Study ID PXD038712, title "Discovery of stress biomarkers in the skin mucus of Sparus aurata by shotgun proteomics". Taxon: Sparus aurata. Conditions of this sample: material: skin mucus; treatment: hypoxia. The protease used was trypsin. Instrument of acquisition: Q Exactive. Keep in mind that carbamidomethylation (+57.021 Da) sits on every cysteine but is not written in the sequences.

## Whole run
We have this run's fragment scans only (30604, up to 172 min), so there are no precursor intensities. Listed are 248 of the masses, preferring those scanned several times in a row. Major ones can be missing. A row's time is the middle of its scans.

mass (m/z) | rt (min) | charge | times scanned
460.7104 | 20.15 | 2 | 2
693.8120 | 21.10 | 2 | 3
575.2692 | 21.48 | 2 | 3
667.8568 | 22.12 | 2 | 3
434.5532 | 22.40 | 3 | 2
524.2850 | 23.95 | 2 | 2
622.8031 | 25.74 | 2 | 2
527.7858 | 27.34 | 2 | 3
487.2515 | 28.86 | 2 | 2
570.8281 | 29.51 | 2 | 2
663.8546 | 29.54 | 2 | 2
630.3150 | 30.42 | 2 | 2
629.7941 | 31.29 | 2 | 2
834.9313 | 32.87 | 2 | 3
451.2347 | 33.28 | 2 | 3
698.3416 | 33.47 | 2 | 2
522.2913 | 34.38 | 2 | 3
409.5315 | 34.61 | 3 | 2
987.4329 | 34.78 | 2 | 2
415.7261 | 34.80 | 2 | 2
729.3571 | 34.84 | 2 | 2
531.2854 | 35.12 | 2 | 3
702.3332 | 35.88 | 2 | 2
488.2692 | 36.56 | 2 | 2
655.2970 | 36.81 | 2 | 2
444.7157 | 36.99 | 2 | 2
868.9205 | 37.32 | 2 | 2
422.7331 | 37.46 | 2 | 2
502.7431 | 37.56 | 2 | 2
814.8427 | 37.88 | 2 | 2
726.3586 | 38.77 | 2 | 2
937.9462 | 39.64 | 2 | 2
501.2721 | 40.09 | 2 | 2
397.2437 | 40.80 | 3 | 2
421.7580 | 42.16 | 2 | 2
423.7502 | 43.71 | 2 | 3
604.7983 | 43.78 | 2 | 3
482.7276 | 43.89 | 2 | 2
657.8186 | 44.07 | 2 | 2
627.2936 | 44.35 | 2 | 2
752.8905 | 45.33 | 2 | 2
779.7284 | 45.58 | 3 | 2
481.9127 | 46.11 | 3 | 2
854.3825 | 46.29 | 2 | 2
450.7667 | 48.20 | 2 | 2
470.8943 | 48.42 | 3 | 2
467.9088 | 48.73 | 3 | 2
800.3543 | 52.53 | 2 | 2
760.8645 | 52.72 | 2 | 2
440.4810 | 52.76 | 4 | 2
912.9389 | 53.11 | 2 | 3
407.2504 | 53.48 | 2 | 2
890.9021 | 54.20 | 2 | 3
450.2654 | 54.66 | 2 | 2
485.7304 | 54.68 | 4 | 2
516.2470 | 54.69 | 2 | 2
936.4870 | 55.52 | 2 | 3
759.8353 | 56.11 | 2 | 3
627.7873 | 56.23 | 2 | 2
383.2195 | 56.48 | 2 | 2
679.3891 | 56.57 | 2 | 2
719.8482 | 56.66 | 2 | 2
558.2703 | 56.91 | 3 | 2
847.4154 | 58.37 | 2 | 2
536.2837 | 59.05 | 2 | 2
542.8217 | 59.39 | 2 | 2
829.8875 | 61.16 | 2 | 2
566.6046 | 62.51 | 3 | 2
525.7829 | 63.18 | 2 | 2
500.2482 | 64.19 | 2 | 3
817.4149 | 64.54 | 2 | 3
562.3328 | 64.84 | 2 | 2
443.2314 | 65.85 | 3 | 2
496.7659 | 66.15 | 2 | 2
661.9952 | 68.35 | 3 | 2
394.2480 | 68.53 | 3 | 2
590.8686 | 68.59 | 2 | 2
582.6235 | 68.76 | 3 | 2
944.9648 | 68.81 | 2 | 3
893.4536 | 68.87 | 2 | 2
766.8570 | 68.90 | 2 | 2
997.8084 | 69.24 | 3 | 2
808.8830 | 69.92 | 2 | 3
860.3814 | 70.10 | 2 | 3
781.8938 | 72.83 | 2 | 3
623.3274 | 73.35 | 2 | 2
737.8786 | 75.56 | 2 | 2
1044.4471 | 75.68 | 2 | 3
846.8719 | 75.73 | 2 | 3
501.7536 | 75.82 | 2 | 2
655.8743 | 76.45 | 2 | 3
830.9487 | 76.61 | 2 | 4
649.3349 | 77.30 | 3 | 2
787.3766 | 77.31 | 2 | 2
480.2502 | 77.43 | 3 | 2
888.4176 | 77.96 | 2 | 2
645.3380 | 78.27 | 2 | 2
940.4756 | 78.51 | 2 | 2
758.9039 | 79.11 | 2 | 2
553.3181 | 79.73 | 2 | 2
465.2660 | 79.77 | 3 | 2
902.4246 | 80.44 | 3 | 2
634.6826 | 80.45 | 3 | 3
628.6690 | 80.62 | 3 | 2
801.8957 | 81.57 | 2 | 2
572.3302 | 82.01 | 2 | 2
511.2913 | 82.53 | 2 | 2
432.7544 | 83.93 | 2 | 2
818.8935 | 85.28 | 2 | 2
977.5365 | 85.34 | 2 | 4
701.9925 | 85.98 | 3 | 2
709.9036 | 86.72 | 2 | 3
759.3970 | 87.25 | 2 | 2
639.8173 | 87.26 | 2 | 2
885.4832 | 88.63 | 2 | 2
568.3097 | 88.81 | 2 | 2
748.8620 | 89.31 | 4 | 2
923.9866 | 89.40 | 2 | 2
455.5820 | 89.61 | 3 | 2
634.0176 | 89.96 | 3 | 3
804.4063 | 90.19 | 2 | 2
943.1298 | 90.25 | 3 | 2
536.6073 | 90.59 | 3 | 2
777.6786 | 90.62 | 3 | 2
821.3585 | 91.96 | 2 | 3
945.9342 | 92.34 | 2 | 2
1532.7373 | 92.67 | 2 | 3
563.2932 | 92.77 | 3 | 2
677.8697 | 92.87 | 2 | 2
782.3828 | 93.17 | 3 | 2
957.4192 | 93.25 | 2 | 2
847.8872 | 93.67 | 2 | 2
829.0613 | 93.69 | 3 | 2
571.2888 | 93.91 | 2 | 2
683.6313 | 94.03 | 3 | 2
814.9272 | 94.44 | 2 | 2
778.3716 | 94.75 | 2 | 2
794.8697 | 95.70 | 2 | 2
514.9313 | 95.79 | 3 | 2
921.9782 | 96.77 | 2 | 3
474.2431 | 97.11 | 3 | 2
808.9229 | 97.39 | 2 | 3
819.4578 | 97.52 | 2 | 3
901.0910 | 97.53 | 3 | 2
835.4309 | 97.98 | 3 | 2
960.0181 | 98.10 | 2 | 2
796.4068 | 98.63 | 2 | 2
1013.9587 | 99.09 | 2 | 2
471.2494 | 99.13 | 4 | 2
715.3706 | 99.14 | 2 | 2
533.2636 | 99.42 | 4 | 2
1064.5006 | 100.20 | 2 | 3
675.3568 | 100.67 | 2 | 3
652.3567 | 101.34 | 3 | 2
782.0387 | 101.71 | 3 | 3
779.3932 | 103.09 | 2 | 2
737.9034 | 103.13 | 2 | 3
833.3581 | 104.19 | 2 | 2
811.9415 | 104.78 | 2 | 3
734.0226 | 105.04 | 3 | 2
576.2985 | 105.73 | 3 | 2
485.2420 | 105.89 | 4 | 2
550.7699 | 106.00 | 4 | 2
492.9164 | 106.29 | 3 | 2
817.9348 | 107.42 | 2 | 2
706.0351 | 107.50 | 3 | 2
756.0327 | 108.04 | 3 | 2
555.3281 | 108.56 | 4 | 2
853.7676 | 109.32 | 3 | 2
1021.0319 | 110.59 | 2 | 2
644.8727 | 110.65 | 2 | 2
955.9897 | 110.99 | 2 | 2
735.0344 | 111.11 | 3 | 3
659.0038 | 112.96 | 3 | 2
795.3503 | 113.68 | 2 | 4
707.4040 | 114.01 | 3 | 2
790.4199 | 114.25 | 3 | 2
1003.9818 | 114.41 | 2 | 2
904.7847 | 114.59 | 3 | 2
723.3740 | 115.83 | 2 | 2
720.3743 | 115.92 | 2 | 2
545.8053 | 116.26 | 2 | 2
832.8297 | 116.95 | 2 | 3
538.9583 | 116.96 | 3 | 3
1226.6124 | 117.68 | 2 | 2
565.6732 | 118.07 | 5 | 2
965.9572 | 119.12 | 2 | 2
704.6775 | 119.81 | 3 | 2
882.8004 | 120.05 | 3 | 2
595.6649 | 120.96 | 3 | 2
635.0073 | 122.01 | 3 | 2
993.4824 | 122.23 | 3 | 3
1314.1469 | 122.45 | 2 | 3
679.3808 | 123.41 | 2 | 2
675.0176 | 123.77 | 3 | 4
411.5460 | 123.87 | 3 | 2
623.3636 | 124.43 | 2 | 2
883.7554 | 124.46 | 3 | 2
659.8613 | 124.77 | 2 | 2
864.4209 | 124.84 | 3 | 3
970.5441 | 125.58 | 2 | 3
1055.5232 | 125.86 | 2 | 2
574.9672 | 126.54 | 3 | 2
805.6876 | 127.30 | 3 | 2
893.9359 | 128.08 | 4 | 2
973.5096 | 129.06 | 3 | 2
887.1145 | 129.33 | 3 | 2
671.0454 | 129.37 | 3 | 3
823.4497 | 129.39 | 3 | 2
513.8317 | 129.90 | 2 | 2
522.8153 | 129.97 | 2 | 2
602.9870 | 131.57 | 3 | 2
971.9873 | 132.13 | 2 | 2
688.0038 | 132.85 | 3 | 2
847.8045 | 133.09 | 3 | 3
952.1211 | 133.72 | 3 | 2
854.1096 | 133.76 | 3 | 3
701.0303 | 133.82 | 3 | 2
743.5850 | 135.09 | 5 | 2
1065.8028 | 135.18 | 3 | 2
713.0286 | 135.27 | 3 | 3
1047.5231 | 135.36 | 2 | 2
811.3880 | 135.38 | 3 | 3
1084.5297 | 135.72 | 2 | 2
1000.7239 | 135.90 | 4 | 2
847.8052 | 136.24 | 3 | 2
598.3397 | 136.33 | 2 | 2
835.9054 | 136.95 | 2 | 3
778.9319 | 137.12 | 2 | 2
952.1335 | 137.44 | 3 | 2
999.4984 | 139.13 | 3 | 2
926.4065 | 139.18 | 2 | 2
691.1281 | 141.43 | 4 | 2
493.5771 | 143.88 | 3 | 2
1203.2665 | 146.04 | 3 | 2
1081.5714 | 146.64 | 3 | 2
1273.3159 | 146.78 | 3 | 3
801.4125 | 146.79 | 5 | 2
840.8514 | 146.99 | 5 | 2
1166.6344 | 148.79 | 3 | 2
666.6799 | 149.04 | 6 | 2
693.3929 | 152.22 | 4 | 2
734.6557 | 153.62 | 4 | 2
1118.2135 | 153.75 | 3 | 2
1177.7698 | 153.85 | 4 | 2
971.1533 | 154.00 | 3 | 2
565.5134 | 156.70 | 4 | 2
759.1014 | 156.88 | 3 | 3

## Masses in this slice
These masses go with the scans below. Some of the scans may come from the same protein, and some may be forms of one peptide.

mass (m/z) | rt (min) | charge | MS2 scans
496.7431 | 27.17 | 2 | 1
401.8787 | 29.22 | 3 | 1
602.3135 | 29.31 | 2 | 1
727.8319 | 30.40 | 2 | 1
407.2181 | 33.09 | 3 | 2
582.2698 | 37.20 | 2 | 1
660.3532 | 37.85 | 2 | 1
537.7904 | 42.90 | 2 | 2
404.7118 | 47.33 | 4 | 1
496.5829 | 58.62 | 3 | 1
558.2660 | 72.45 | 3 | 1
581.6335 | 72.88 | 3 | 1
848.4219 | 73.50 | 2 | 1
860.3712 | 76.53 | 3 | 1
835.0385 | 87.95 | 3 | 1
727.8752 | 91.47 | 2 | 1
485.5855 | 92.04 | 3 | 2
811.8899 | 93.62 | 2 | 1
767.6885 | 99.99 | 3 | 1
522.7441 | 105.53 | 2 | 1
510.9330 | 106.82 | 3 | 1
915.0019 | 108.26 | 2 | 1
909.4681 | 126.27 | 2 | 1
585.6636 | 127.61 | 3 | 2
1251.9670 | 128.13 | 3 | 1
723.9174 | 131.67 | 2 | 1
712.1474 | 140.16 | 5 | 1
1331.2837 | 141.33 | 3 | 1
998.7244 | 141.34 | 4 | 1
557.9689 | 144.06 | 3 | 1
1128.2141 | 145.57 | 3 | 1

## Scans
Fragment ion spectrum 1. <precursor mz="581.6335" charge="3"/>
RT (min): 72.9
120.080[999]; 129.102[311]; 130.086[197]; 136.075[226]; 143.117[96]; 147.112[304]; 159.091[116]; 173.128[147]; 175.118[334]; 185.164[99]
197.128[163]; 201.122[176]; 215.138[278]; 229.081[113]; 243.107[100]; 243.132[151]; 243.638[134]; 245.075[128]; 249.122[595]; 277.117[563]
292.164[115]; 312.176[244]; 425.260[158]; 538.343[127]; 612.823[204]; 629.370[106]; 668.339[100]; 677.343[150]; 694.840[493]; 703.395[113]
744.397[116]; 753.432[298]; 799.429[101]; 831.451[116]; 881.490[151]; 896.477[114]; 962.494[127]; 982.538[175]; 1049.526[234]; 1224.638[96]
Peak annotations: 175.12 y1 +R, 312.18 y2 +H, 425.26 y3 +L, 538.34 y4 +L, 753.43 y6 +SQ, 881.49 y7 +Q, 982.54 y8 +T, 1224.64 y12, 612.82 y12²⁺, 677.34 y13²⁺ +E, 277.12 b2 +FE, 668.34 y13-H2O²⁺, 249.12 a2, 215.14 internal EI-CO, 243.11 internal GGGA, 243.13 internal EI, 120.08 imm F
Sequences that fit:
* FEIEGGGATQSQLLHR: 99%
Protein: Niban apoptosis regulator 2a (NIBAN2, A0A671YTJ4)

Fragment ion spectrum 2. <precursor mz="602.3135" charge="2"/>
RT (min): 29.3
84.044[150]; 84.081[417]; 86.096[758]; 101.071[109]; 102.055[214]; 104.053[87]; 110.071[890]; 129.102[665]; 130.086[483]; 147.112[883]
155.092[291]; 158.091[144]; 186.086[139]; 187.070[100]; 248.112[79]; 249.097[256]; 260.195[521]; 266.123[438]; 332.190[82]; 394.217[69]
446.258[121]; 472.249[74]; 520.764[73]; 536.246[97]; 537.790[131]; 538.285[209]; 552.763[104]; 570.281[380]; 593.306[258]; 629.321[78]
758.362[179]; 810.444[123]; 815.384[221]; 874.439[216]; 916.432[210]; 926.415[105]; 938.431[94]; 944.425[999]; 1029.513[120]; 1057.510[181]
Peak annotations: 147.11 y1 +K, 260.20 y2 +I, 446.26 y4 +GE, 537.79 y9²⁺, 629.32 b5, 758.36 b6 +E, 815.38 b7 +G, 944.43 b8 +E, 1057.51 b9 +I, 129.10 y1-H2O, 130.09 y1-NH3, 926.42 b8-H2O, 102.06 a1, 916.43 a8, 1029.51 a9, 593.31 p-H2O²⁺, 187.07 internal EG, 84.04 imm E-H2O, 84.08 imm K-NH3, 86.10 imm L/I
Sequences that fit:
* ERETLEGEIK: 99%
Protein: Programmed cell death 6-interacting protein (pdcd6ip, A0A671U1Q6)

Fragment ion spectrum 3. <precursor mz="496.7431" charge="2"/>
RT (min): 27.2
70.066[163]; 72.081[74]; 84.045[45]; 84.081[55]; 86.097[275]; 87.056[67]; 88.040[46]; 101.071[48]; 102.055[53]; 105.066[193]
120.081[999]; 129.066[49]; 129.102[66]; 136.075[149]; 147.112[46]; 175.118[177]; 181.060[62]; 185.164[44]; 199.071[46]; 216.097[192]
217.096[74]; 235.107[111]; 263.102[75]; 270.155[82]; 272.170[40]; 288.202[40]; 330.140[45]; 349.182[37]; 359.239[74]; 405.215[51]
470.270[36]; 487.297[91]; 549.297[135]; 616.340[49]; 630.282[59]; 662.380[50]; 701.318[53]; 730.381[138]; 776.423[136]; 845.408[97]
Peak annotations: 175.12 y1 +R, 288.20 y2 +I, 359.24 y3 +A, 487.30 y4 +Q, 616.34 y5 +E, 730.38 y6 +N, 845.41 y7 +D, 263.10 b2 +FD, 470.27 y4-NH3, 235.11 a2, 84.05 imm E-H2O, 86.10 imm L/I, 87.06 imm N, 88.04 imm D, 101.07 imm Q, 102.06 imm E, 120.08 imm F
Sequences that fit:
* FDNEQAIR: 99%
Protein: Keratin 18b (LOC115584132, A0A671XAV3) (or a close relative)

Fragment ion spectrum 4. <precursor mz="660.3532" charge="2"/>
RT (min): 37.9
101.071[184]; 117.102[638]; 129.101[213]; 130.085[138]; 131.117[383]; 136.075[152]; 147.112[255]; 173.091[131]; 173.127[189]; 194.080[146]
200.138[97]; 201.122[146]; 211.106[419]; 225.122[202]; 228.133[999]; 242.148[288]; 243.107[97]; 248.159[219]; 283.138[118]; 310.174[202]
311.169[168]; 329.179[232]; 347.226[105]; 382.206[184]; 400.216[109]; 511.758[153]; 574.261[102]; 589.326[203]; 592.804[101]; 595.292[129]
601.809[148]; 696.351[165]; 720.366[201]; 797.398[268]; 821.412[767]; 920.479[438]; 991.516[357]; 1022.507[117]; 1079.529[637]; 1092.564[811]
Peak annotations: 147.11 y1 +K, 248.16 y2 +T, 347.23 y3 +V, 589.33 y5 +NQ, 720.37 y6 +M, 821.41 y7 +T, 920.48 y8 +V, 991.52 y9 +A, 1092.56 y10 +T, 228.13 b2 +VQ, 329.18 b3 +T, 400.22 b4 +A, 129.10 y1-H2O, 130.09 y1-NH3, 601.81 y11-H2O²⁺, 211.11 b2-NH3, 311.17 b3-H2O, 382.21 b4-H2O, 200.14 a2, 173.09 internal TA, 173.13 internal VT-CO, 201.12 internal VT, 243.11 internal NQ, 101.07 imm Q
Sequences that fit:
* VQTAVTMNQVTK: 99%
Protein: Charged multivesicular body protein 1B (CHMP1B, A0A671X1M0)
Looks chimeric with: LQGPQTSAEVYK/2 at m/z 660.84, with 242.15 b2, 310.17 y2, 696.35 y6, 797.40 y7, 1022.51 y9, 1079.53 y10

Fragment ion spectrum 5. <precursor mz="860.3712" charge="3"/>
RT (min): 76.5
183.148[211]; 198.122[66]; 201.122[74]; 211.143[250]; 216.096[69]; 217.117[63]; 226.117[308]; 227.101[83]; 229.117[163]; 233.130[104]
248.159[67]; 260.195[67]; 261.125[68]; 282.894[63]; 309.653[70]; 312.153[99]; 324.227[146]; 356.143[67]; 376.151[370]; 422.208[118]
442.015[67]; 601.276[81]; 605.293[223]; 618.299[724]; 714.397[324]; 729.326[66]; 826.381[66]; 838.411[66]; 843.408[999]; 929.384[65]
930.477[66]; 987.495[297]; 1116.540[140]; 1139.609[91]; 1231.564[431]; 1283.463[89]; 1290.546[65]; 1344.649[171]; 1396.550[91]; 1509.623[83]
Peak annotations: 261.13 y4²⁺, 618.30 y5 +P, 309.65 y5²⁺, 843.41 y7 +PQ, 422.21 y7²⁺, 1290.55 b13, 601.28 y5-NH3, 729.33 y6-NH3, 826.38 y7-NH3
Sequences that fit:
* GDSGFQSPTNEGLDDSEPQPMTNR: 60%
Protein: Niban apoptosis regulator 2a (NIBAN2, A0A671YTJ4), if the peptide is right
Looks chimeric with: VEM(ox)IDEGSEPEEVIK/2 at m/z 860.40, with 229.12 b2, 260.20 y2, 376.15 b3, 714.40 y6, 930.48 y8, 987.50 y9, 1116.54 y10, 1231.56 y11, 1344.65 y12

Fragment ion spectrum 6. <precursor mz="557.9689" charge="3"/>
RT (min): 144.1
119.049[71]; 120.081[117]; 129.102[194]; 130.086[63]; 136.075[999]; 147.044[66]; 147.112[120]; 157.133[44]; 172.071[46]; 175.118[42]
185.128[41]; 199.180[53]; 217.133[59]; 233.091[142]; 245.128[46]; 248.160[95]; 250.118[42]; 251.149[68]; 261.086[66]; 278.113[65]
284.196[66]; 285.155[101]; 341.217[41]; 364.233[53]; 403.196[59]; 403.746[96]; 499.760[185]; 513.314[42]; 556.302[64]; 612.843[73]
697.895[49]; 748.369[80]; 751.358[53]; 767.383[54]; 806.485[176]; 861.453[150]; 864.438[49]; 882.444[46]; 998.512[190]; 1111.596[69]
Peak annotations: 147.11 y1 +K, 248.16 y2 +T, 748.37 y6, 861.45 y7 +L, 998.51 y8 +H, 499.76 y8²⁺, 1111.60 y9 +I, 556.30 y9²⁺, 612.84 y10²⁺ +I, 697.90 y12²⁺ +GI, 278.11 b2 +YN, 129.10 y1-H2O, 130.09 y1-NH3, 261.09 b2-NH3, 250.12 a2, 172.07 internal NG, 251.15 internal IH, 284.20 internal GII, 285.16 internal NGI, 364.23 internal IIH, 136.08 imm Y
Sequences that fit:
* YNGIIIHLEEELTK: 99%
Protein: Keratin 18b (LOC115584132, A0A671XAV3) (or a close relative)

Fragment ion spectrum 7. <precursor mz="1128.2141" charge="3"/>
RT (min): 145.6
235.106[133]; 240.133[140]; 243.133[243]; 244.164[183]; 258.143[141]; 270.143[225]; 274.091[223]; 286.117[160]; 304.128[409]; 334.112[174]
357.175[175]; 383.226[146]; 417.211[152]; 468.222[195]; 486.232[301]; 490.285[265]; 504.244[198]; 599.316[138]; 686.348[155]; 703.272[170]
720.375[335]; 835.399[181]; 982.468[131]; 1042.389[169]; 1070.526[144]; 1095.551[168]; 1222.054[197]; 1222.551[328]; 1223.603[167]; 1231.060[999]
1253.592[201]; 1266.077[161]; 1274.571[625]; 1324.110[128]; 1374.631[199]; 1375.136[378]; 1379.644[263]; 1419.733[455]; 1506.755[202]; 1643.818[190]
Peak annotations: 490.29 y4, 720.38 y6 +TE, 835.40 y7 +D, 982.47 y8 +F, 1095.55 y9 +I, 1223.60 y11 +GA, 1419.73 y13 +PV, 1506.76 y14 +S, 1643.82 y15 +H, 1231.06 y22²⁺, 1274.57 y23²⁺ +S, 1324.11 y24²⁺ +V, 1374.63 y25²⁺ +T, 235.11 b2 +FS, 258.14 y2-H2O, 1222.05 y22-H2O²⁺, 1222.55 y22-NH3²⁺, 304.13 b3-H2O, 417.21 b4-H2O, 504.24 b5-H2O, 243.13 internal LE, 703.27 internal PPDMFD, 1375.14 y25²⁺ 13C
Sequences that fit:
* FSSISITVSPPDMFDDHSPVGAIFDTETLEK: 90%
Protein: Desmoplakin (DSP, A0A671Y523)

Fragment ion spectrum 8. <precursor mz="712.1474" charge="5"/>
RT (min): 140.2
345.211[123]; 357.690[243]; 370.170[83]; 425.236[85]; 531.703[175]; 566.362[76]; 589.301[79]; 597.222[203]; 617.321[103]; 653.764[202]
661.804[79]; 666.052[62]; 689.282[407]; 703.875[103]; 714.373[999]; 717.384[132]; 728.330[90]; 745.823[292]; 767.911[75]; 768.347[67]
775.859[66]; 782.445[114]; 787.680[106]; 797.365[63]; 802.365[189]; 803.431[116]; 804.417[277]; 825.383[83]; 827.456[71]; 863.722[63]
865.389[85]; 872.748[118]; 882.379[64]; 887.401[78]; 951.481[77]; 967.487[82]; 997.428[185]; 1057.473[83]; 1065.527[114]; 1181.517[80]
Peak annotations: 345.21 y3 +PTK, 617.32 y6 +SAN, 714.37 y7 +P, 357.69 y7²⁺, 827.46 y8 +I, 531.70 b8²⁺, 597.22 b9²⁺ +M, 653.76 b10²⁺ +I, 689.28 b11²⁺ +A, 745.82 b12²⁺ +L, 802.37 b13²⁺ +L, 882.38 b14²⁺ +C, 787.68 b19³⁺, 370.17 internal PSAN
Sequences that fit:
* DRYNTHCDMIALLCKPENELNAAIPSANPTK: 90%
Protein: Programmed cell death 6-interacting protein (pdcd6ip, A0A671U1Q6)

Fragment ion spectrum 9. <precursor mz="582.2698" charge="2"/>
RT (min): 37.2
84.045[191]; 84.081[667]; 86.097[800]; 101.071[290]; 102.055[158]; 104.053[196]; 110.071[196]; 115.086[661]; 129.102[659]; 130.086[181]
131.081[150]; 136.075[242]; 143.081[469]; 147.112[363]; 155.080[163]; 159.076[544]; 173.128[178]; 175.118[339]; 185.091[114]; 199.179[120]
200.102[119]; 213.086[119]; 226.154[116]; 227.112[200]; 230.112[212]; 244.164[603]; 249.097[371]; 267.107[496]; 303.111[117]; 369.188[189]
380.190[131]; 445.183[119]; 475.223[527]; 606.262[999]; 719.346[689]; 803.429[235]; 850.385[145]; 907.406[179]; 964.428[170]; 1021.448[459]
Peak annotations: 175.12 y1 +R, 475.22 y4 +GNE, 606.26 y5 +M, 719.35 y6 +I, 850.39 y7 +M, 907.41 y8 +G, 964.43 y9 +G, 1021.45 y10 +G, 143.08 b2 +AA, 200.10 b3 +G, 445.18 b6 +GGM, 115.09 a2, 303.11 internal MGN, 84.05 imm E-H2O, 86.10 imm L/I, 102.06 imm E, 104.05 imm M
Sequences that fit:
* AAGGGMIMGNER: 99%
Protein: Keratin 18b (LOC115584132, A0A671XAV3) (or a close relative)

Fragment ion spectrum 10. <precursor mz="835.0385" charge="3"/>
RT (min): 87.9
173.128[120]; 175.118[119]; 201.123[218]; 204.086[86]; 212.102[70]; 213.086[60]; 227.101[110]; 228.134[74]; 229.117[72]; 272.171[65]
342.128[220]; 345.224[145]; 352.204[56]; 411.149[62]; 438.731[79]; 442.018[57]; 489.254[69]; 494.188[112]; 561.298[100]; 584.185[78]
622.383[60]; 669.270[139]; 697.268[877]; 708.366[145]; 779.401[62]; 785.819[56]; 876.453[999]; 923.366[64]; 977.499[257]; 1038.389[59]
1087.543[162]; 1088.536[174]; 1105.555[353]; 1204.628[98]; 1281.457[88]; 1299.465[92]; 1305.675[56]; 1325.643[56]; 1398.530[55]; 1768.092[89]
Peak annotations: 175.12 y1 +R, 345.22 y3 +AV, 561.30 y5 +TD, 708.37 y6 +F, 779.40 y7 +A, 876.45 y8 +P, 438.73 y8²⁺, 977.50 y9 +T, 489.25 y9²⁺, 1105.56 y10 +Q, 1204.63 y11 +V, 1305.68 y12 +T, 584.19 b5, 697.27 b6 +L, 923.37 b8 +PE, 1038.39 b9 +D, 1299.47 b11 +CT, 1398.53 b12 +V, 1087.54 y10-H2O, 1088.54 y10-NH3, 1281.46 b11-H2O, 669.27 a6, 173.13 internal TV-CO, 201.12 internal TV, 227.10 internal PE, 228.13 internal VQ, 342.13 internal PED
Sequences that fit:
* HCDNGLPEDCTVQTPAFTDAVR: 99%
Protein: Niban apoptosis regulator 2a (NIBAN2, A0A671YTJ4)

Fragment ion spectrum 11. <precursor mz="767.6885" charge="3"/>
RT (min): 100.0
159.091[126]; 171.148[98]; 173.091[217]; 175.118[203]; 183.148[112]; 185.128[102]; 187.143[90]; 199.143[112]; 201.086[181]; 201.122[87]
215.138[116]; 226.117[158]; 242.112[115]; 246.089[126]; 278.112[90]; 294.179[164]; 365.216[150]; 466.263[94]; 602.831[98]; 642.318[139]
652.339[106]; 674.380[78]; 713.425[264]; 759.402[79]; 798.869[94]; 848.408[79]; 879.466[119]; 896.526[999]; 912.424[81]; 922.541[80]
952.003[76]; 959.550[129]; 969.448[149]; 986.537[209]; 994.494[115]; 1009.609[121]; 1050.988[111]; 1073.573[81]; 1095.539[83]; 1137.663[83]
Peak annotations: 294.18 y2 +FK, 365.22 y3 +A, 466.26 y4 +T, 652.34 y5 +W, 879.47 y7 +IN, 994.49 y8 +D, 1095.54 y9 +T, 798.87 y13²⁺, 912.42 y15²⁺ +QV, 969.45 y16²⁺ +N, 1050.99 y17²⁺ +Y, 201.09 b2 +EA, 173.09 a2, 159.09 imm W
Sequences that fit:
* EAYNQVRDDN(deam)TDINWTAFK: 90%
Protein: Coactosin-like protein (COTL1, A0A671UQZ4)

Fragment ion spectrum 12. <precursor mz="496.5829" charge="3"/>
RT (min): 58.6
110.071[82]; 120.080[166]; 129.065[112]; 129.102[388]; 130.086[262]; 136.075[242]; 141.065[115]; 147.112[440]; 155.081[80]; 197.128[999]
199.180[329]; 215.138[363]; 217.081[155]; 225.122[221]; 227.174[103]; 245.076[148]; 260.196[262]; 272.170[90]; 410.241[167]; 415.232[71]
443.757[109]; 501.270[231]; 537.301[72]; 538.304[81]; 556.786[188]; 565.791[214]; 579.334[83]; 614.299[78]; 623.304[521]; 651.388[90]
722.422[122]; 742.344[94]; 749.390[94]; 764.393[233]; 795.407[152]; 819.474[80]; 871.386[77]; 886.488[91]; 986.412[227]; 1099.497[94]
Peak annotations: 147.11 y1 +K, 260.20 y2 +L, 443.76 y7²⁺, 501.27 y8²⁺ +D, 565.79 y9²⁺ +E, 623.30 y10²⁺ +D, 1099.50 b9, 129.10 y1-H2O, 130.09 y1-NH3, 556.79 y9-H2O²⁺, 614.30 y10-H2O²⁺, 225.12 b2-H2O, 215.14 a2
Sequences that fit:
* ELDEDNIRNELK: 99%
Protein: Coactosin-like protein (COTL1, A0A671UQZ4)

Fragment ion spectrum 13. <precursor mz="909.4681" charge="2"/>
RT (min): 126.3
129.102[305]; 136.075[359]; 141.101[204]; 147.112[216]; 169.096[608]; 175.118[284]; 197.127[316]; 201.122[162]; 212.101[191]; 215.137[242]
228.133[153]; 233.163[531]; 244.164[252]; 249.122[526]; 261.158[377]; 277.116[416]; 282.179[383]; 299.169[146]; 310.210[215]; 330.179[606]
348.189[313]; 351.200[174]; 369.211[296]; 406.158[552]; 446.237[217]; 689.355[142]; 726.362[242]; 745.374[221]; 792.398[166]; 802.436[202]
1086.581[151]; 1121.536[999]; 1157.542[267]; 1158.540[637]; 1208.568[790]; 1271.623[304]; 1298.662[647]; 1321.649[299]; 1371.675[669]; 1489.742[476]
Peak annotations: 147.11 y1 +K, 726.36 y6, 1371.68 y12, 261.16 b2 +FI, 348.19 b3 +S, 129.10 y1-H2O, 330.18 b3-H2O, 233.16 a2, 136.08 imm Y
Sequences that fit:
* FISVPNSYAISLYESK: 90%
Protein: Niban apoptosis regulator 2a (NIBAN2, A0A671YTJ4)
Looks chimeric with: ITLPALSPTMTMGTVQR/2 at m/z 908.99, with 175.12 y1, 215.14 b2, 792.40 y7, 1121.54 y10, 1208.57 y11, 1321.65 y12, 1489.74 y14

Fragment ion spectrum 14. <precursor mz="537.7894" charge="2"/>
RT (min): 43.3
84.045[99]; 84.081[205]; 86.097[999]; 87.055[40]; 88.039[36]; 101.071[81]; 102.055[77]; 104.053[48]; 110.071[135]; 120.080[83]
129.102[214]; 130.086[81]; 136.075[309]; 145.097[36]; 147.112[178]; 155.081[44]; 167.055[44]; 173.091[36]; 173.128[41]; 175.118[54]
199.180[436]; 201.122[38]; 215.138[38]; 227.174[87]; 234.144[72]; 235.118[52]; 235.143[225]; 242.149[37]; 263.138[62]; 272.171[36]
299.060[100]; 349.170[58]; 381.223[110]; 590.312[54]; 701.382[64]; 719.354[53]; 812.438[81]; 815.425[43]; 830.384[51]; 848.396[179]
Peak annotations: 147.11 y1 +K, 234.14 y2 +S, 349.17 y3 +D, 590.31 y5 +LQ, 719.35 y6 +E, 848.40 y7 +E, 227.17 b2 +LI, 129.10 y1-H2O, 130.09 y1-NH3, 830.38 y7-H2O, 199.18 a2, 242.15 internal LQ, 84.05 imm E-H2O, 84.08 imm K-NH3, 86.10 imm L/I, 88.04 imm D, 101.07 imm Q, 102.06 imm E
Sequences that fit:
* LIEELQDSK: 99%
Protein: Eukaryotic translation initiation factor 4 gamma 1 (EIF4G1, A0A671XZG8)

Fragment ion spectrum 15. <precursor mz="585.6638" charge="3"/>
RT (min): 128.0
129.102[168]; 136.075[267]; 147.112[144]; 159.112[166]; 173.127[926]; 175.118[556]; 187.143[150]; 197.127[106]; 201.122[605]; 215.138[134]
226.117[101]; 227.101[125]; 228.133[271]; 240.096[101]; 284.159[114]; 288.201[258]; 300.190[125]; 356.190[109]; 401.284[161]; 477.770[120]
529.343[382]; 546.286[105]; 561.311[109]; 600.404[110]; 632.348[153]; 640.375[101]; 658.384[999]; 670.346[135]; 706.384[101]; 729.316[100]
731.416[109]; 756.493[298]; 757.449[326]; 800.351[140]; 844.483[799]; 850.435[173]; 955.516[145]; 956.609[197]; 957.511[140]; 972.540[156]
Peak annotations: 175.12 y1 +R, 288.20 y2 +I, 401.28 y3 +L, 529.34 y4 +Q, 658.38 y5 +E, 757.45 y6 +V, 844.48 y7 +S, 972.54 y8 +Q, 201.12 b2 +SI, 300.19 b3 +V, 670.35 b7, 640.38 y5-H2O, 955.52 y8-NH3, 477.77 y8-H2O²⁺, 173.13 a2, 228.13 internal VQ, 356.19 internal VQQ
Sequences that fit:
* SIVQQGGLQSVEQLIR: 99%
Protein: Programmed cell death 6-interacting protein (pdcd6ip, A0A671U1Q6)

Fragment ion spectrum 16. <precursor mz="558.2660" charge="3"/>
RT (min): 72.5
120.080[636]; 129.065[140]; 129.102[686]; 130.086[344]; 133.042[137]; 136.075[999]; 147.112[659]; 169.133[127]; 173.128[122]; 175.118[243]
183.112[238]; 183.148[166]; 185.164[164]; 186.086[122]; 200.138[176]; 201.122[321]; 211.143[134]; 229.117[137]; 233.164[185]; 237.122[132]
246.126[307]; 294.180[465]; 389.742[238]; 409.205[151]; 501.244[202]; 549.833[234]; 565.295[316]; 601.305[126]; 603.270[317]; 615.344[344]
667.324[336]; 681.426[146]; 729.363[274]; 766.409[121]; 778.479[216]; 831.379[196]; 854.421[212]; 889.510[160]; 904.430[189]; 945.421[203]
Peak annotations: 147.11 y1 +K, 294.18 y2 +F, 409.21 y3 +D, 565.30 y5 +GV, 603.27 b5, 831.38 b7 +LD, 945.42 b8 +N, 129.10 y1-H2O, 130.09 y1-NH3, 246.13 y4-NH3²⁺, 201.12 internal LD-CO, 229.12 internal LD, 120.08 imm F, 136.08 imm Y
Sequences that fit:
* SERTELDNYGVDFK: 99%
Protein: Si:dkey-17e16.9 (LOC115573718, A0A671WXM6)

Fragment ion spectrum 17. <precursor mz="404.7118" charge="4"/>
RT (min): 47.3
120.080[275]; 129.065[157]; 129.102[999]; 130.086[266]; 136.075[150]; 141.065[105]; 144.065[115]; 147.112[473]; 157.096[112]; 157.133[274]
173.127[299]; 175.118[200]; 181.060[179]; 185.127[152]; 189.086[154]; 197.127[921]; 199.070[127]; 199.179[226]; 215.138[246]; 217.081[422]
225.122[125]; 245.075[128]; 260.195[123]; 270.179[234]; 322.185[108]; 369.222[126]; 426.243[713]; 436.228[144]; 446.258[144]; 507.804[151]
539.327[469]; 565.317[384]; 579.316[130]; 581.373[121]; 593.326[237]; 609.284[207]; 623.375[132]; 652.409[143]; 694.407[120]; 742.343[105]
Against scan 12, this peptide measures about 128.09 Da heavier. Shared peaks include scan 12's y1. Shifted by that mass, divided by the ion's charge: that scan's y7²⁺ to 507.80 (y8²⁺ here), y8²⁺ to 565.32 (y9²⁺ here).
Peak annotations: 147.11 y1 +K, 507.80 y8²⁺, 565.32 y9²⁺ +D, 129.10 y1-H2O, 130.09 y1-NH3, 225.12 b2-H2O, 215.14 a2
Sequences that fit:
* ELDEDNIRNELKK: 90%
Protein: Coactosin-like protein (COTL1, A0A671UQZ4)

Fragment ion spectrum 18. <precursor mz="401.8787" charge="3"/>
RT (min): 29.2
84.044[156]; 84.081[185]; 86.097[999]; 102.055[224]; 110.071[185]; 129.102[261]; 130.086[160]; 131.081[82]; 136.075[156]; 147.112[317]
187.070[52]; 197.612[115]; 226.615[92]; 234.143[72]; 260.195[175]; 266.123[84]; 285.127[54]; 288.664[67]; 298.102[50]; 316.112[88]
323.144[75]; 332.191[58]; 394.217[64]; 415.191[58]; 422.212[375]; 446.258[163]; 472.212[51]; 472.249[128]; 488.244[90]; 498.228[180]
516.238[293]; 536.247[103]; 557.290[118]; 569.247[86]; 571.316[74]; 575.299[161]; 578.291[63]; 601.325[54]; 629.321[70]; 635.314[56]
Same neutral mass as scan 2, at another charge and at about the same time. Recurring here: that scan's b5, y1, y2 and y4.
Peak annotations: 147.11 y1 +K, 260.20 y2 +I, 446.26 y4 +GE, 575.30 y5 +E, 415.19 b3 +ERE, 516.24 b4 +T, 629.32 b5 +L, 129.10 y1-H2O, 130.09 y1-NH3, 557.29 y5-H2O, 498.23 b4-H2O, 102.06 a1, 488.24 a4, 601.33 a5, 187.07 internal EG, 298.10 internal EGE-H2O, 316.11 internal EGE, 84.04 imm E-H2O, 84.08 imm K-NH3, 86.10 imm L/I
Sequences that fit:
* ERETLEGEIK: 99%
Protein: Programmed cell death 6-interacting protein (pdcd6ip, A0A671U1Q6)

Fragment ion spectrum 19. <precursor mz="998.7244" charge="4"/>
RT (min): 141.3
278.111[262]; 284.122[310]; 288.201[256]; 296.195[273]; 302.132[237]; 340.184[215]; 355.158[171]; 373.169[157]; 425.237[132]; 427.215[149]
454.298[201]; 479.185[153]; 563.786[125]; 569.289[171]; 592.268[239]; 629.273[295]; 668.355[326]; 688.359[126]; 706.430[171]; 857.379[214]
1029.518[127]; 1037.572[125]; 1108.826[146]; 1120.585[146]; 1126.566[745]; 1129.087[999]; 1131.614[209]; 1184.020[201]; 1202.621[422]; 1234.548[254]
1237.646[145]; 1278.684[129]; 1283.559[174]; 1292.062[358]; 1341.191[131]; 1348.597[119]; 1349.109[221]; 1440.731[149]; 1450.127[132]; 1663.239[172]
Peak annotations: 454.30 y4, 1184.02 y20²⁺, 1234.55 y21²⁺ +T, 1292.06 y22²⁺ +D, 1348.60 y23²⁺ +I, 1108.83 y29³⁺, 302.13 b3 +ETA, 373.17 b4 +A, 569.29 b6 +PV, 668.36 b7 +V, 1283.56 y22-NH3²⁺, 284.12 b3-H2O, 355.16 b4-H2O, 296.20 internal PVV, 340.18 internal PEL, 425.24 internal VVPE, 427.22 internal PELS, 629.27 internal PELSSD, 1349.11 y23²⁺ 13C
Sequences that fit:
* ETAAPVVPELSSDIDTSNFDDIEEDRGEEETFPIPK: 90%
Protein: Rho-associated protein kinase (ROCK1, A0A671XTD3)
Looks chimeric with: NYSNIFPPSATLHLSNIPPSVVEDDLR/3 at m/z 999.17, with 278.11 b2, 288.20 y2, 479.19 b4, 592.27 b5, 1029.52 y9, 1126.57 y10

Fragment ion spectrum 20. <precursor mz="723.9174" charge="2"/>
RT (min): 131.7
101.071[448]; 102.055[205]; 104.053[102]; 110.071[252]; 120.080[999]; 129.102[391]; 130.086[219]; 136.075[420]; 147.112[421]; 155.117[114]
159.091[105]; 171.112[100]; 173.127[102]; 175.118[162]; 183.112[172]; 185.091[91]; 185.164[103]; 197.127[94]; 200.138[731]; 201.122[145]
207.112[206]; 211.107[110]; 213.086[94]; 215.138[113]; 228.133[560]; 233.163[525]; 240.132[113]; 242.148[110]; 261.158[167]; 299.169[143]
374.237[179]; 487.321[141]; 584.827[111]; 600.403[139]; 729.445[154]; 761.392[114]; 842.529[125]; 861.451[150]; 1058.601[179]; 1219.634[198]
Peak annotations: 147.11 y1 +K, 374.24 y3 +NL, 487.32 y4 +I, 600.40 y5 +I, 729.45 y6 +E, 842.53 y7 +L, 1058.60 y9 +SE, 261.16 b2 +FL, 129.10 y1-H2O, 130.09 y1-NH3, 584.83 y10-H2O²⁺, 233.16 a2, 101.07 imm Q, 102.06 imm E, 120.08 imm F
Sequences that fit:
* FLQSELEIINLK: 99%
Protein: Desmoplakin (DSP, A0A671Y523)

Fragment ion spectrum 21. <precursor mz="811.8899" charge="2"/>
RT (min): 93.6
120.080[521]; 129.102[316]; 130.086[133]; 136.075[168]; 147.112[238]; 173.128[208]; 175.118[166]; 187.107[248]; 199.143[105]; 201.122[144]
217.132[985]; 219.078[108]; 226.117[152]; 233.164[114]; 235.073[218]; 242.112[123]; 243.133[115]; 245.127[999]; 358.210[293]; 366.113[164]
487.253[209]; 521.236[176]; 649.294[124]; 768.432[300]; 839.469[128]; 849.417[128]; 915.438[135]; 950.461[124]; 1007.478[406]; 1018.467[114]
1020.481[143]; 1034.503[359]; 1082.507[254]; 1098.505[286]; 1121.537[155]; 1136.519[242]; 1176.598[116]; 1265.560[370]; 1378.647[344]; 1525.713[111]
Peak annotations: 147.11 y1 +K, 521.24 y4 +NEM, 649.29 y5 +Q, 849.42 y7 +SL, 950.46 y8 +T, 1007.48 y9 +G, 1136.52 y10 +E, 1265.56 y11 +E, 1378.65 y12 +L, 1525.71 y13 +F, 245.13 b2 +PF, 358.21 b3 +L, 487.25 b4 +E, 129.10 y1-H2O, 130.09 y1-NH3, 217.13 a2, 173.13 internal SL-CO, 201.12 internal SL, 243.13 internal LE, 120.08 imm F
Sequences that fit:
* PFLEEGTSLQNEMK: 99%
Protein: Si:dkey-17e16.9 (LOC115573718, A0A671WXM6)

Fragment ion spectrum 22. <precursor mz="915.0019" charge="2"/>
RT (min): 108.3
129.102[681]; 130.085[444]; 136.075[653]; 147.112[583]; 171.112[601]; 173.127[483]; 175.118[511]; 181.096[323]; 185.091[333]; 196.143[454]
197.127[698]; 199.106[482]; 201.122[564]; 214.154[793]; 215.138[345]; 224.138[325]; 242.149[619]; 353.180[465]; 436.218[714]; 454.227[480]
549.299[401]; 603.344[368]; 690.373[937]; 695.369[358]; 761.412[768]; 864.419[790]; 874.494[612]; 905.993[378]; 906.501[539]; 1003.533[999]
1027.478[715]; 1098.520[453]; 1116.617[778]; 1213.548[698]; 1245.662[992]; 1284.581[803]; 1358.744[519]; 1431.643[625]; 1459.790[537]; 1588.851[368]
Peak annotations: 147.11 y1 +K, 603.34 y5, 690.37 y6 +S, 761.41 y7 +A, 874.49 y8 +L, 1003.53 y9 +E, 1116.62 y10 +I, 1245.66 y11 +E, 1358.74 y12 +L, 1459.79 y13 +T, 242.15 b2 +QI, 129.10 y1-H2O, 130.09 y1-NH3, 224.14 b2-H2O, 353.18 b3-NH3, 454.23 b4-NH3, 695.37 b6-H2O, 214.15 a2, 905.99 p-H2O²⁺, 197.13 internal TL-H2O, 215.14 internal TL, 906.50 p-H2O²⁺ 13C
Sequences that fit:
* QIQTLEIELASQQSLK: 99%
Protein: Keratin 18b (LOC115584132, A0A671XAV3) (or a close relative)
Looks chimeric with: ISPTFADAYSNMGNTLK/2 at m/z 915.44, with 201.12 b2, 864.42 y8, 1027.48 y9, 1098.52 y10, 1213.55 y11, 1284.58 y12, 1431.64 y13

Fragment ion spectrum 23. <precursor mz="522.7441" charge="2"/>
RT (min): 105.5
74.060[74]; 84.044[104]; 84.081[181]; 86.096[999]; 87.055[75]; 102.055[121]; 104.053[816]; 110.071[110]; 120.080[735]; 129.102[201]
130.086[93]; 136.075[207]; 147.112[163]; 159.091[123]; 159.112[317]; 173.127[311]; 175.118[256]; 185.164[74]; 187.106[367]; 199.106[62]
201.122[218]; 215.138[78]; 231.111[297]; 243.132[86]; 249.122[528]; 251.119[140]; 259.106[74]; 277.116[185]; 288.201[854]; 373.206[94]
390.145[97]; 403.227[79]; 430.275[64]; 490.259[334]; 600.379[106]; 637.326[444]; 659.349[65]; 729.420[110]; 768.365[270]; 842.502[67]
Peak annotations: 175.12 y1 +R, 288.20 y2 +L, 403.23 y3 +D, 490.26 y4 +S, 637.33 y5 +F, 768.37 y6 +M, 277.12 b2 +EF, 259.11 b2-H2O, 390.15 b3-H2O, 102.06 a1, 249.12 a2, 84.04 imm E-H2O, 86.10 imm L/I, 104.05 imm M, 120.08 imm F
Sequences that fit:
* EFMFSDLR: 99%
Protein: Coactosin-like protein (COTL1, A0A671UQZ4)

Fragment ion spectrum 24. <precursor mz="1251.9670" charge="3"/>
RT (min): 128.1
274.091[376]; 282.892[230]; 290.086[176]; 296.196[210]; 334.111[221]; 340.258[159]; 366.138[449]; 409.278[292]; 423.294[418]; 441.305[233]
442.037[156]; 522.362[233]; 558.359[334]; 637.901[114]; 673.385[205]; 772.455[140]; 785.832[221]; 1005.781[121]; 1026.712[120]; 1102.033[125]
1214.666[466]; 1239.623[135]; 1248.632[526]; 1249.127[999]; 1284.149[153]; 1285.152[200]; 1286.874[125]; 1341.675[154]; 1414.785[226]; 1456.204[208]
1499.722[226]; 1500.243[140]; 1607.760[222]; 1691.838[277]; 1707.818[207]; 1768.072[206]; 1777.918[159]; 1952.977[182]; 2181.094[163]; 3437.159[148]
Peak annotations: none
Sequences that fit: no peptide assigned

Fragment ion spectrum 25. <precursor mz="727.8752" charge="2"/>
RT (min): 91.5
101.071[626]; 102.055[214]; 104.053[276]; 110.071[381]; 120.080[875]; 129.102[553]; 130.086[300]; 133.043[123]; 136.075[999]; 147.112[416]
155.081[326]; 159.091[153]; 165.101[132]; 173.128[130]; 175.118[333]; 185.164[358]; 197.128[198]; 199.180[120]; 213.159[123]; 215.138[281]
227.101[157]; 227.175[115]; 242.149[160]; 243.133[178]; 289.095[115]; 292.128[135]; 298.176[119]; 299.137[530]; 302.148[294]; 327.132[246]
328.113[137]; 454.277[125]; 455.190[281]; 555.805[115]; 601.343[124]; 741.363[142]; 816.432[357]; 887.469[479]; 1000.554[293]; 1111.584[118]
Peak annotations: 147.11 y1 +K, 454.28 y4 +GHI, 601.34 y5 +F, 816.43 y8 +SGA, 887.47 y9 +A, 1000.55 y10 +L, 327.13 b2 +YY, 455.19 b3 +Q, 129.10 y1-H2O, 130.09 y1-NH3, 1111.58 y11-NH3, 555.81 y11-H2O²⁺, 299.14 a2, 242.15 internal QL, 292.13 internal YQ, 101.07 imm Q, 110.07 imm H, 120.08 imm F, 136.08 imm Y
Sequences that fit:
* YYQLASGAFGHIK: 99%
Protein: Programmed cell death 6-interacting protein (pdcd6ip, A0A671U1Q6)

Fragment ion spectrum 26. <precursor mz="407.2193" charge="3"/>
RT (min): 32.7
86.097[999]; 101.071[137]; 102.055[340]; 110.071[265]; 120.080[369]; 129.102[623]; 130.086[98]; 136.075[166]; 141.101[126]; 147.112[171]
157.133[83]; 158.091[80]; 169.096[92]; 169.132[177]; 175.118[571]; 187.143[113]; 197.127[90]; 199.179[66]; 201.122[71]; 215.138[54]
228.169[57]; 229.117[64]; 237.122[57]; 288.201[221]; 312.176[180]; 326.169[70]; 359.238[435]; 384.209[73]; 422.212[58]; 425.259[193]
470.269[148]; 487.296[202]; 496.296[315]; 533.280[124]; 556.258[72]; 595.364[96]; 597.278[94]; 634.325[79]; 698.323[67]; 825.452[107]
Against scan 3, the neutral mass is about 227.16 Da heavier. Recurring here: that scan's y1, y2, y3 and y4.
Peak annotations: 175.12 y1 +R, 288.20 y2 +I, 359.24 y3 +A, 487.30 y4 +Q, 228.17 b2 +VK, 158.09 y1-NH3, 470.27 y4-NH3, 237.12 b4-NH3²⁺, 86.10 imm L/I, 101.07 imm Q, 102.06 imm E, 120.08 imm F
Sequences that fit:
* VKFDNEQAIR: 98%
Protein: Keratin 18b (LOC115584132, A0A671XAV3) (or a close relative)
Looks chimeric with: APVETEVAIHR/3 at m/z 407.89, with 169.10 b2, 312.18 y2, 425.26 y3, 496.30 y4, 595.36 y5, 825.45 y7

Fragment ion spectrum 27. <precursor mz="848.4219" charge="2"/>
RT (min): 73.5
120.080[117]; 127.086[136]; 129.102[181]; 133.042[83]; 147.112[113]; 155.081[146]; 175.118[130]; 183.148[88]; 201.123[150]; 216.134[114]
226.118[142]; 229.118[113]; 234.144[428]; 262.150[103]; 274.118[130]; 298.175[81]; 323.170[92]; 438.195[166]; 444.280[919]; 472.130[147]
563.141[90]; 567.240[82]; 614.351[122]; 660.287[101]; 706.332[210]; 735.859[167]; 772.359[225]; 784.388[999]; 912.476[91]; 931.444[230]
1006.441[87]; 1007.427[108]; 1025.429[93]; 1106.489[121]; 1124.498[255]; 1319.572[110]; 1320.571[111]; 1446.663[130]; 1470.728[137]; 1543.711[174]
Peak annotations: 147.11 y1 +K, 234.14 y2 +S, 444.28 y4 +PI, 1470.73 y13, 735.86 y13²⁺, 784.39 y14²⁺ +P, 226.12 b3 +GAP, 323.17 b4 +P, 129.10 y1-H2O, 216.13 y2-H2O, 201.12 internal TV, 298.18 internal TVP, 438.20 internal PPQD, 567.24 internal PPQDE
Sequences that fit:
* GAPPQDEGWNTVPISK: 90%
Protein: Eukaryotic translation initiation factor 4 gamma 1 (EIF4G1, A0A671XZG8)

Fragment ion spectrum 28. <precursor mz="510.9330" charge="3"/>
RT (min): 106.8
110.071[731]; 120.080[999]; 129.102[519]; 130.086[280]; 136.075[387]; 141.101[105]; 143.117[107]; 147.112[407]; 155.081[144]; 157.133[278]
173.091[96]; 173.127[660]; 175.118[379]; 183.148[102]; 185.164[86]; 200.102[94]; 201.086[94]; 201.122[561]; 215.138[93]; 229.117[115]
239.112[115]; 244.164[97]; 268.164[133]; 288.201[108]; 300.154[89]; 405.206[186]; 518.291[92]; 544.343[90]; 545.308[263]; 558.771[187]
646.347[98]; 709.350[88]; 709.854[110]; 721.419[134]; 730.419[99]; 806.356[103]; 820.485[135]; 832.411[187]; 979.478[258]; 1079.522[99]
Peak annotations: 175.12 y1 +R, 405.21 y3 +TE, 518.29 y4 +I, 646.35 y5 +Q, 832.41 y7 +AD, 979.48 y8 +F, 558.77 y9²⁺ +H, 709.35 y12²⁺ +SLT, 201.12 b2 +LS, 173.13 a2, 215.14 internal LT, 239.11 internal TH, 110.07 imm H, 120.08 imm F, 709.85 y12²⁺ 13C
Sequences that fit:
* LSLTHFADQITER: 99%
Protein: Desmoplakin (DSP, A0A671Y523)

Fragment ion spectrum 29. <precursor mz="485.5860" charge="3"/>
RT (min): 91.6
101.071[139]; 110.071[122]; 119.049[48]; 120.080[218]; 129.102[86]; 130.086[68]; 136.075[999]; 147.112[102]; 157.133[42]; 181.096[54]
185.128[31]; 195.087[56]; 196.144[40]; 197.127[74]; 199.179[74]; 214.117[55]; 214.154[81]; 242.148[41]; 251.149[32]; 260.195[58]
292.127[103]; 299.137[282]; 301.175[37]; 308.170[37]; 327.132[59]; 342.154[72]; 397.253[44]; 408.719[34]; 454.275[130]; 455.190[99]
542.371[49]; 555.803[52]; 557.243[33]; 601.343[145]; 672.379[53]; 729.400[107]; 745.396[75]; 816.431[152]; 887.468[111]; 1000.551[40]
The same neutral mass as scan 25, in a different charge state and at about the same time. Shared peaks include scan 25's b2, b3, y1, y4, y5, y8, y9 and y10.
Peak annotations: 147.11 y1 +K, 260.20 y2 +I, 397.25 y3 +H, 454.28 y4 +G, 601.34 y5 +F, 301.18 y5²⁺, 672.38 y6 +A, 729.40 y7 +G, 816.43 y8 +S, 408.72 y8²⁺, 887.47 y9 +A, 1000.55 y10 +L, 327.13 b2 +YY, 455.19 b3 +Q, 129.10 y1-H2O, 130.09 y1-NH3, 555.80 y11-H2O²⁺, 299.14 a2, 157.13 internal LA-CO, 185.13 internal LA, 195.09 internal GH, 214.15 internal QL-CO, 242.15 internal QL, 251.15 internal HI, 292.13 internal YQ, 308.17 internal GHI, 342.15 internal FGH, 101.07 imm Q, 110.07 imm H, 120.08 imm F, 136.08 imm Y
Sequences that fit:
* YYQLASGAFGHIK: 99%
Protein: Programmed cell death 6-interacting protein (pdcd6ip, A0A671U1Q6)

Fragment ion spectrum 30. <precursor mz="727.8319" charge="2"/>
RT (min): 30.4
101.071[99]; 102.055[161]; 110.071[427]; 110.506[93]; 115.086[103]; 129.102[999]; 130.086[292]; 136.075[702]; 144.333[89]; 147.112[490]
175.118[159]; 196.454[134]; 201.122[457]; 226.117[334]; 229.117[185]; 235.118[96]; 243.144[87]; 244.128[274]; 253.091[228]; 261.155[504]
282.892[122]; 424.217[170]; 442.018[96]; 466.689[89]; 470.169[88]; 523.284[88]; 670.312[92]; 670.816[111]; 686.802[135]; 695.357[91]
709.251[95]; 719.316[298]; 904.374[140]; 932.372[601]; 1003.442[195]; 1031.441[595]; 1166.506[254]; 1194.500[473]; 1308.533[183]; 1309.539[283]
Peak annotations: 147.11 y1 +K, 261.16 y2 +N, 424.22 y3 +Y, 523.28 y4 +V, 670.31 y10²⁺, 229.12 b2 +DL, 932.37 b7, 466.69 b7²⁺, 1031.44 b8 +V, 1194.50 b9 +Y, 1308.53 b10 +N, 129.10 y1-H2O, 130.09 y1-NH3, 243.14 y2-H2O, 244.13 y2-NH3, 201.12 a2, 904.37 a7, 1003.44 a8, 1166.51 a9, 719.32 p-NH3²⁺, 102.06 imm E, 136.08 imm Y, 670.82 y10²⁺ 13C, 1309.54 b10 13C
Sequences that fit:
* DLERECEVYNK: 99%
Protein: non-specific serine/threonine protein kinase (zmp:0000000881, A0A671Y3S1)

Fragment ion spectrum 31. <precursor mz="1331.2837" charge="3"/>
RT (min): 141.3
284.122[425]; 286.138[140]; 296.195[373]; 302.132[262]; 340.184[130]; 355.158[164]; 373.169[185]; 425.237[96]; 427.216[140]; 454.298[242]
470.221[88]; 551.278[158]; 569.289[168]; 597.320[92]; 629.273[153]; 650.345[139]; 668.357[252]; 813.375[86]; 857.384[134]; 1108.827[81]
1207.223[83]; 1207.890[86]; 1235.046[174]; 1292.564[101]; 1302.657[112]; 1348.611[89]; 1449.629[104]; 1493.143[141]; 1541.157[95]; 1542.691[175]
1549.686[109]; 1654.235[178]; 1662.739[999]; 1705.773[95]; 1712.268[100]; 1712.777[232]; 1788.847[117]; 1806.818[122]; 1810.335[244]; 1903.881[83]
Same neutral mass as scan 19, at another charge and at about the same time. The peaks in common include scan 19's b3, b4, b6, b7, y4 and y23²⁺.
Peak annotations: 454.30 y4, 1302.66 y11, 1788.85 y15, 1903.88 y16 +D, 1348.61 y23²⁺, 1449.63 y25²⁺ +SD, 1493.14 y26²⁺ +S, 1549.69 y27²⁺ +L, 1662.74 y29²⁺ +PE, 1712.27 y30²⁺ +V, 1810.34 y32²⁺ +PV, 302.13 b3 +ETA, 373.17 b4 +A, 470.22 b5 +P, 569.29 b6 +V, 668.36 b7 +V, 1654.24 y29-NH3²⁺, 284.12 b3-H2O, 355.16 b4-H2O, 551.28 b6-H2O, 650.35 b7-H2O, 296.20 internal PVV, 340.18 internal PEL, 425.24 internal VVPE, 427.22 internal PELS, 629.27 internal PELSSD, 1712.78 y30²⁺ 13C
Sequences that fit:
* ETAAPVVPELSSDIDTSNFDDIEEDRGEEETFPIPK: 90%
Protein: Rho-associated protein kinase (ROCK1, A0A671XTD3)

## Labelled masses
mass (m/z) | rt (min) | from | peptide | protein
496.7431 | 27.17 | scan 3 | FDNEQAIR | Keratin 18b (A0A671XAV3) (or a close relative)
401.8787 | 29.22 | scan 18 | ERETLEGEIK | pdcd6ip
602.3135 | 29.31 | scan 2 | ERETLEGEIK | pdcd6ip
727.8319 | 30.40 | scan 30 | DLERECEVYNK | non-specific serine/threonine protein kinase (A0A671Y3S1)
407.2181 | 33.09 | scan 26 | VKFDNEQAIR | Keratin 18b (A0A671XAV3) (or a close relative)
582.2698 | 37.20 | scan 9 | AAGGGMIMGNER | Keratin 18b (A0A671XAV3) (or a close relative)
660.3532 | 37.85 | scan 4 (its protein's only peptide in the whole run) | VQTAVTMNQVTK | CHMP1B (rests on one peptide)
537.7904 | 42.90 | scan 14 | LIEELQDSK | EIF4G1
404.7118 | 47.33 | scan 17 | ELDEDNIRNELKK | COTL1
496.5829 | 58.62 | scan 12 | ELDEDNIRNELK | COTL1
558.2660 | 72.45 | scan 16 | SERTELDNYGVDFK | Si:dkey-17e16.9 (A0A671WXM6)
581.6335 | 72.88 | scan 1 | FEIEGGGATQSQLLHR | NIBAN2
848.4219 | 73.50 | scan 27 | GAPPQDEGWNTVPISK | EIF4G1
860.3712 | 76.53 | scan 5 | GDSGFQSPTNEGLDDSEPQPMTNR (uncertain) | NIBAN2, if the peptide is right
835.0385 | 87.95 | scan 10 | HCDNGLPEDCTVQTPAFTDAVR | NIBAN2
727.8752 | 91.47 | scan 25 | YYQLASGAFGHIK | pdcd6ip
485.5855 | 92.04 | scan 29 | YYQLASGAFGHIK | pdcd6ip
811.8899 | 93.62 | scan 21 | PFLEEGTSLQNEMK | Si:dkey-17e16.9 (A0A671WXM6)
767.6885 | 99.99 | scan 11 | EAYNQVRDDN(deam)TDINWTAFK | COTL1
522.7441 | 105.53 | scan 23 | EFMFSDLR | COTL1
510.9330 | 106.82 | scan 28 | LSLTHFADQITER | DSP
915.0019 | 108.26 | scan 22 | QIQTLEIELASQQSLK | Keratin 18b (A0A671XAV3) (or a close relative)
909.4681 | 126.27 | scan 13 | FISVPNSYAISLYESK | NIBAN2
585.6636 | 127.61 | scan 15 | SIVQQGGLQSVEQLIR | pdcd6ip
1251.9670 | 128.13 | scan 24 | unassigned | -
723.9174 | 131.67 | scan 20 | FLQSELEIINLK | DSP
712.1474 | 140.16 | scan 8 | DRYNTHCDMIALLCKPENELNAAIPSANPTK | pdcd6ip
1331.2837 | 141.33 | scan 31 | ETAAPVVPELSSDIDTSNFDDIEEDRGEEETFPIPK | ROCK1
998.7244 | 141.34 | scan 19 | ETAAPVVPELSSDIDTSNFDDIEEDRGEEETFPIPK | ROCK1
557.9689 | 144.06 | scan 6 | YNGIIIHLEEELTK | Keratin 18b (A0A671XAV3) (or a close relative)
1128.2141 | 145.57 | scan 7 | FSSISITVSPPDMFDDHSPVGAIFDTETLEK | DSP

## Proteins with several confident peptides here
- Scans 1, 10 and 13: 3 peptides of Niban apoptosis regulator 2a (NIBAN2, A0A671YTJ4). These scans cover residues 46-61, 89-104 and 193-214 of its 855 residues. Scan 5 may belong here too.
- Scans 2, 8, 15, 18, 25 and 29: 4 peptides of Programmed cell death 6-interacting protein (pdcd6ip, A0A671U1Q6). These scans cover residues 151-163, 422-437, 510-540 and 564-573 of its 935 residues.
- Scans 3, 6, 9, 22 and 26: 5 peptides of Keratin 18b (LOC115584132, A0A671XAV3). These scans cover residues 79-90, 175-184, 311-326 and 347-360 of its 411 residues.
- Scans 7, 20 and 28: 3 peptides of Desmoplakin (DSP, A0A671Y523). These scans cover residues 749-760, 2399-2411 and 2447-2477 of its 2715 residues.
- Scans 11, 12, 17 and 23: 4 peptides of Coactosin-like protein (COTL1, A0A671UQZ4). These scans cover residues 12-30 and 111-131 of its 142 residues.
- Scans 14 and 27: 2 peptides of Eukaryotic translation initiation factor 4 gamma 1 (EIF4G1, A0A671XZG8). These scans cover residues 998-1006 and 1173-1188 of its 1745 residues.
- Scans 16 and 21: 2 peptides of Si:dkey-17e16.9 (LOC115573718, A0A671WXM6). These scans cover residues 33-46 and 239-252 of its 633 residues.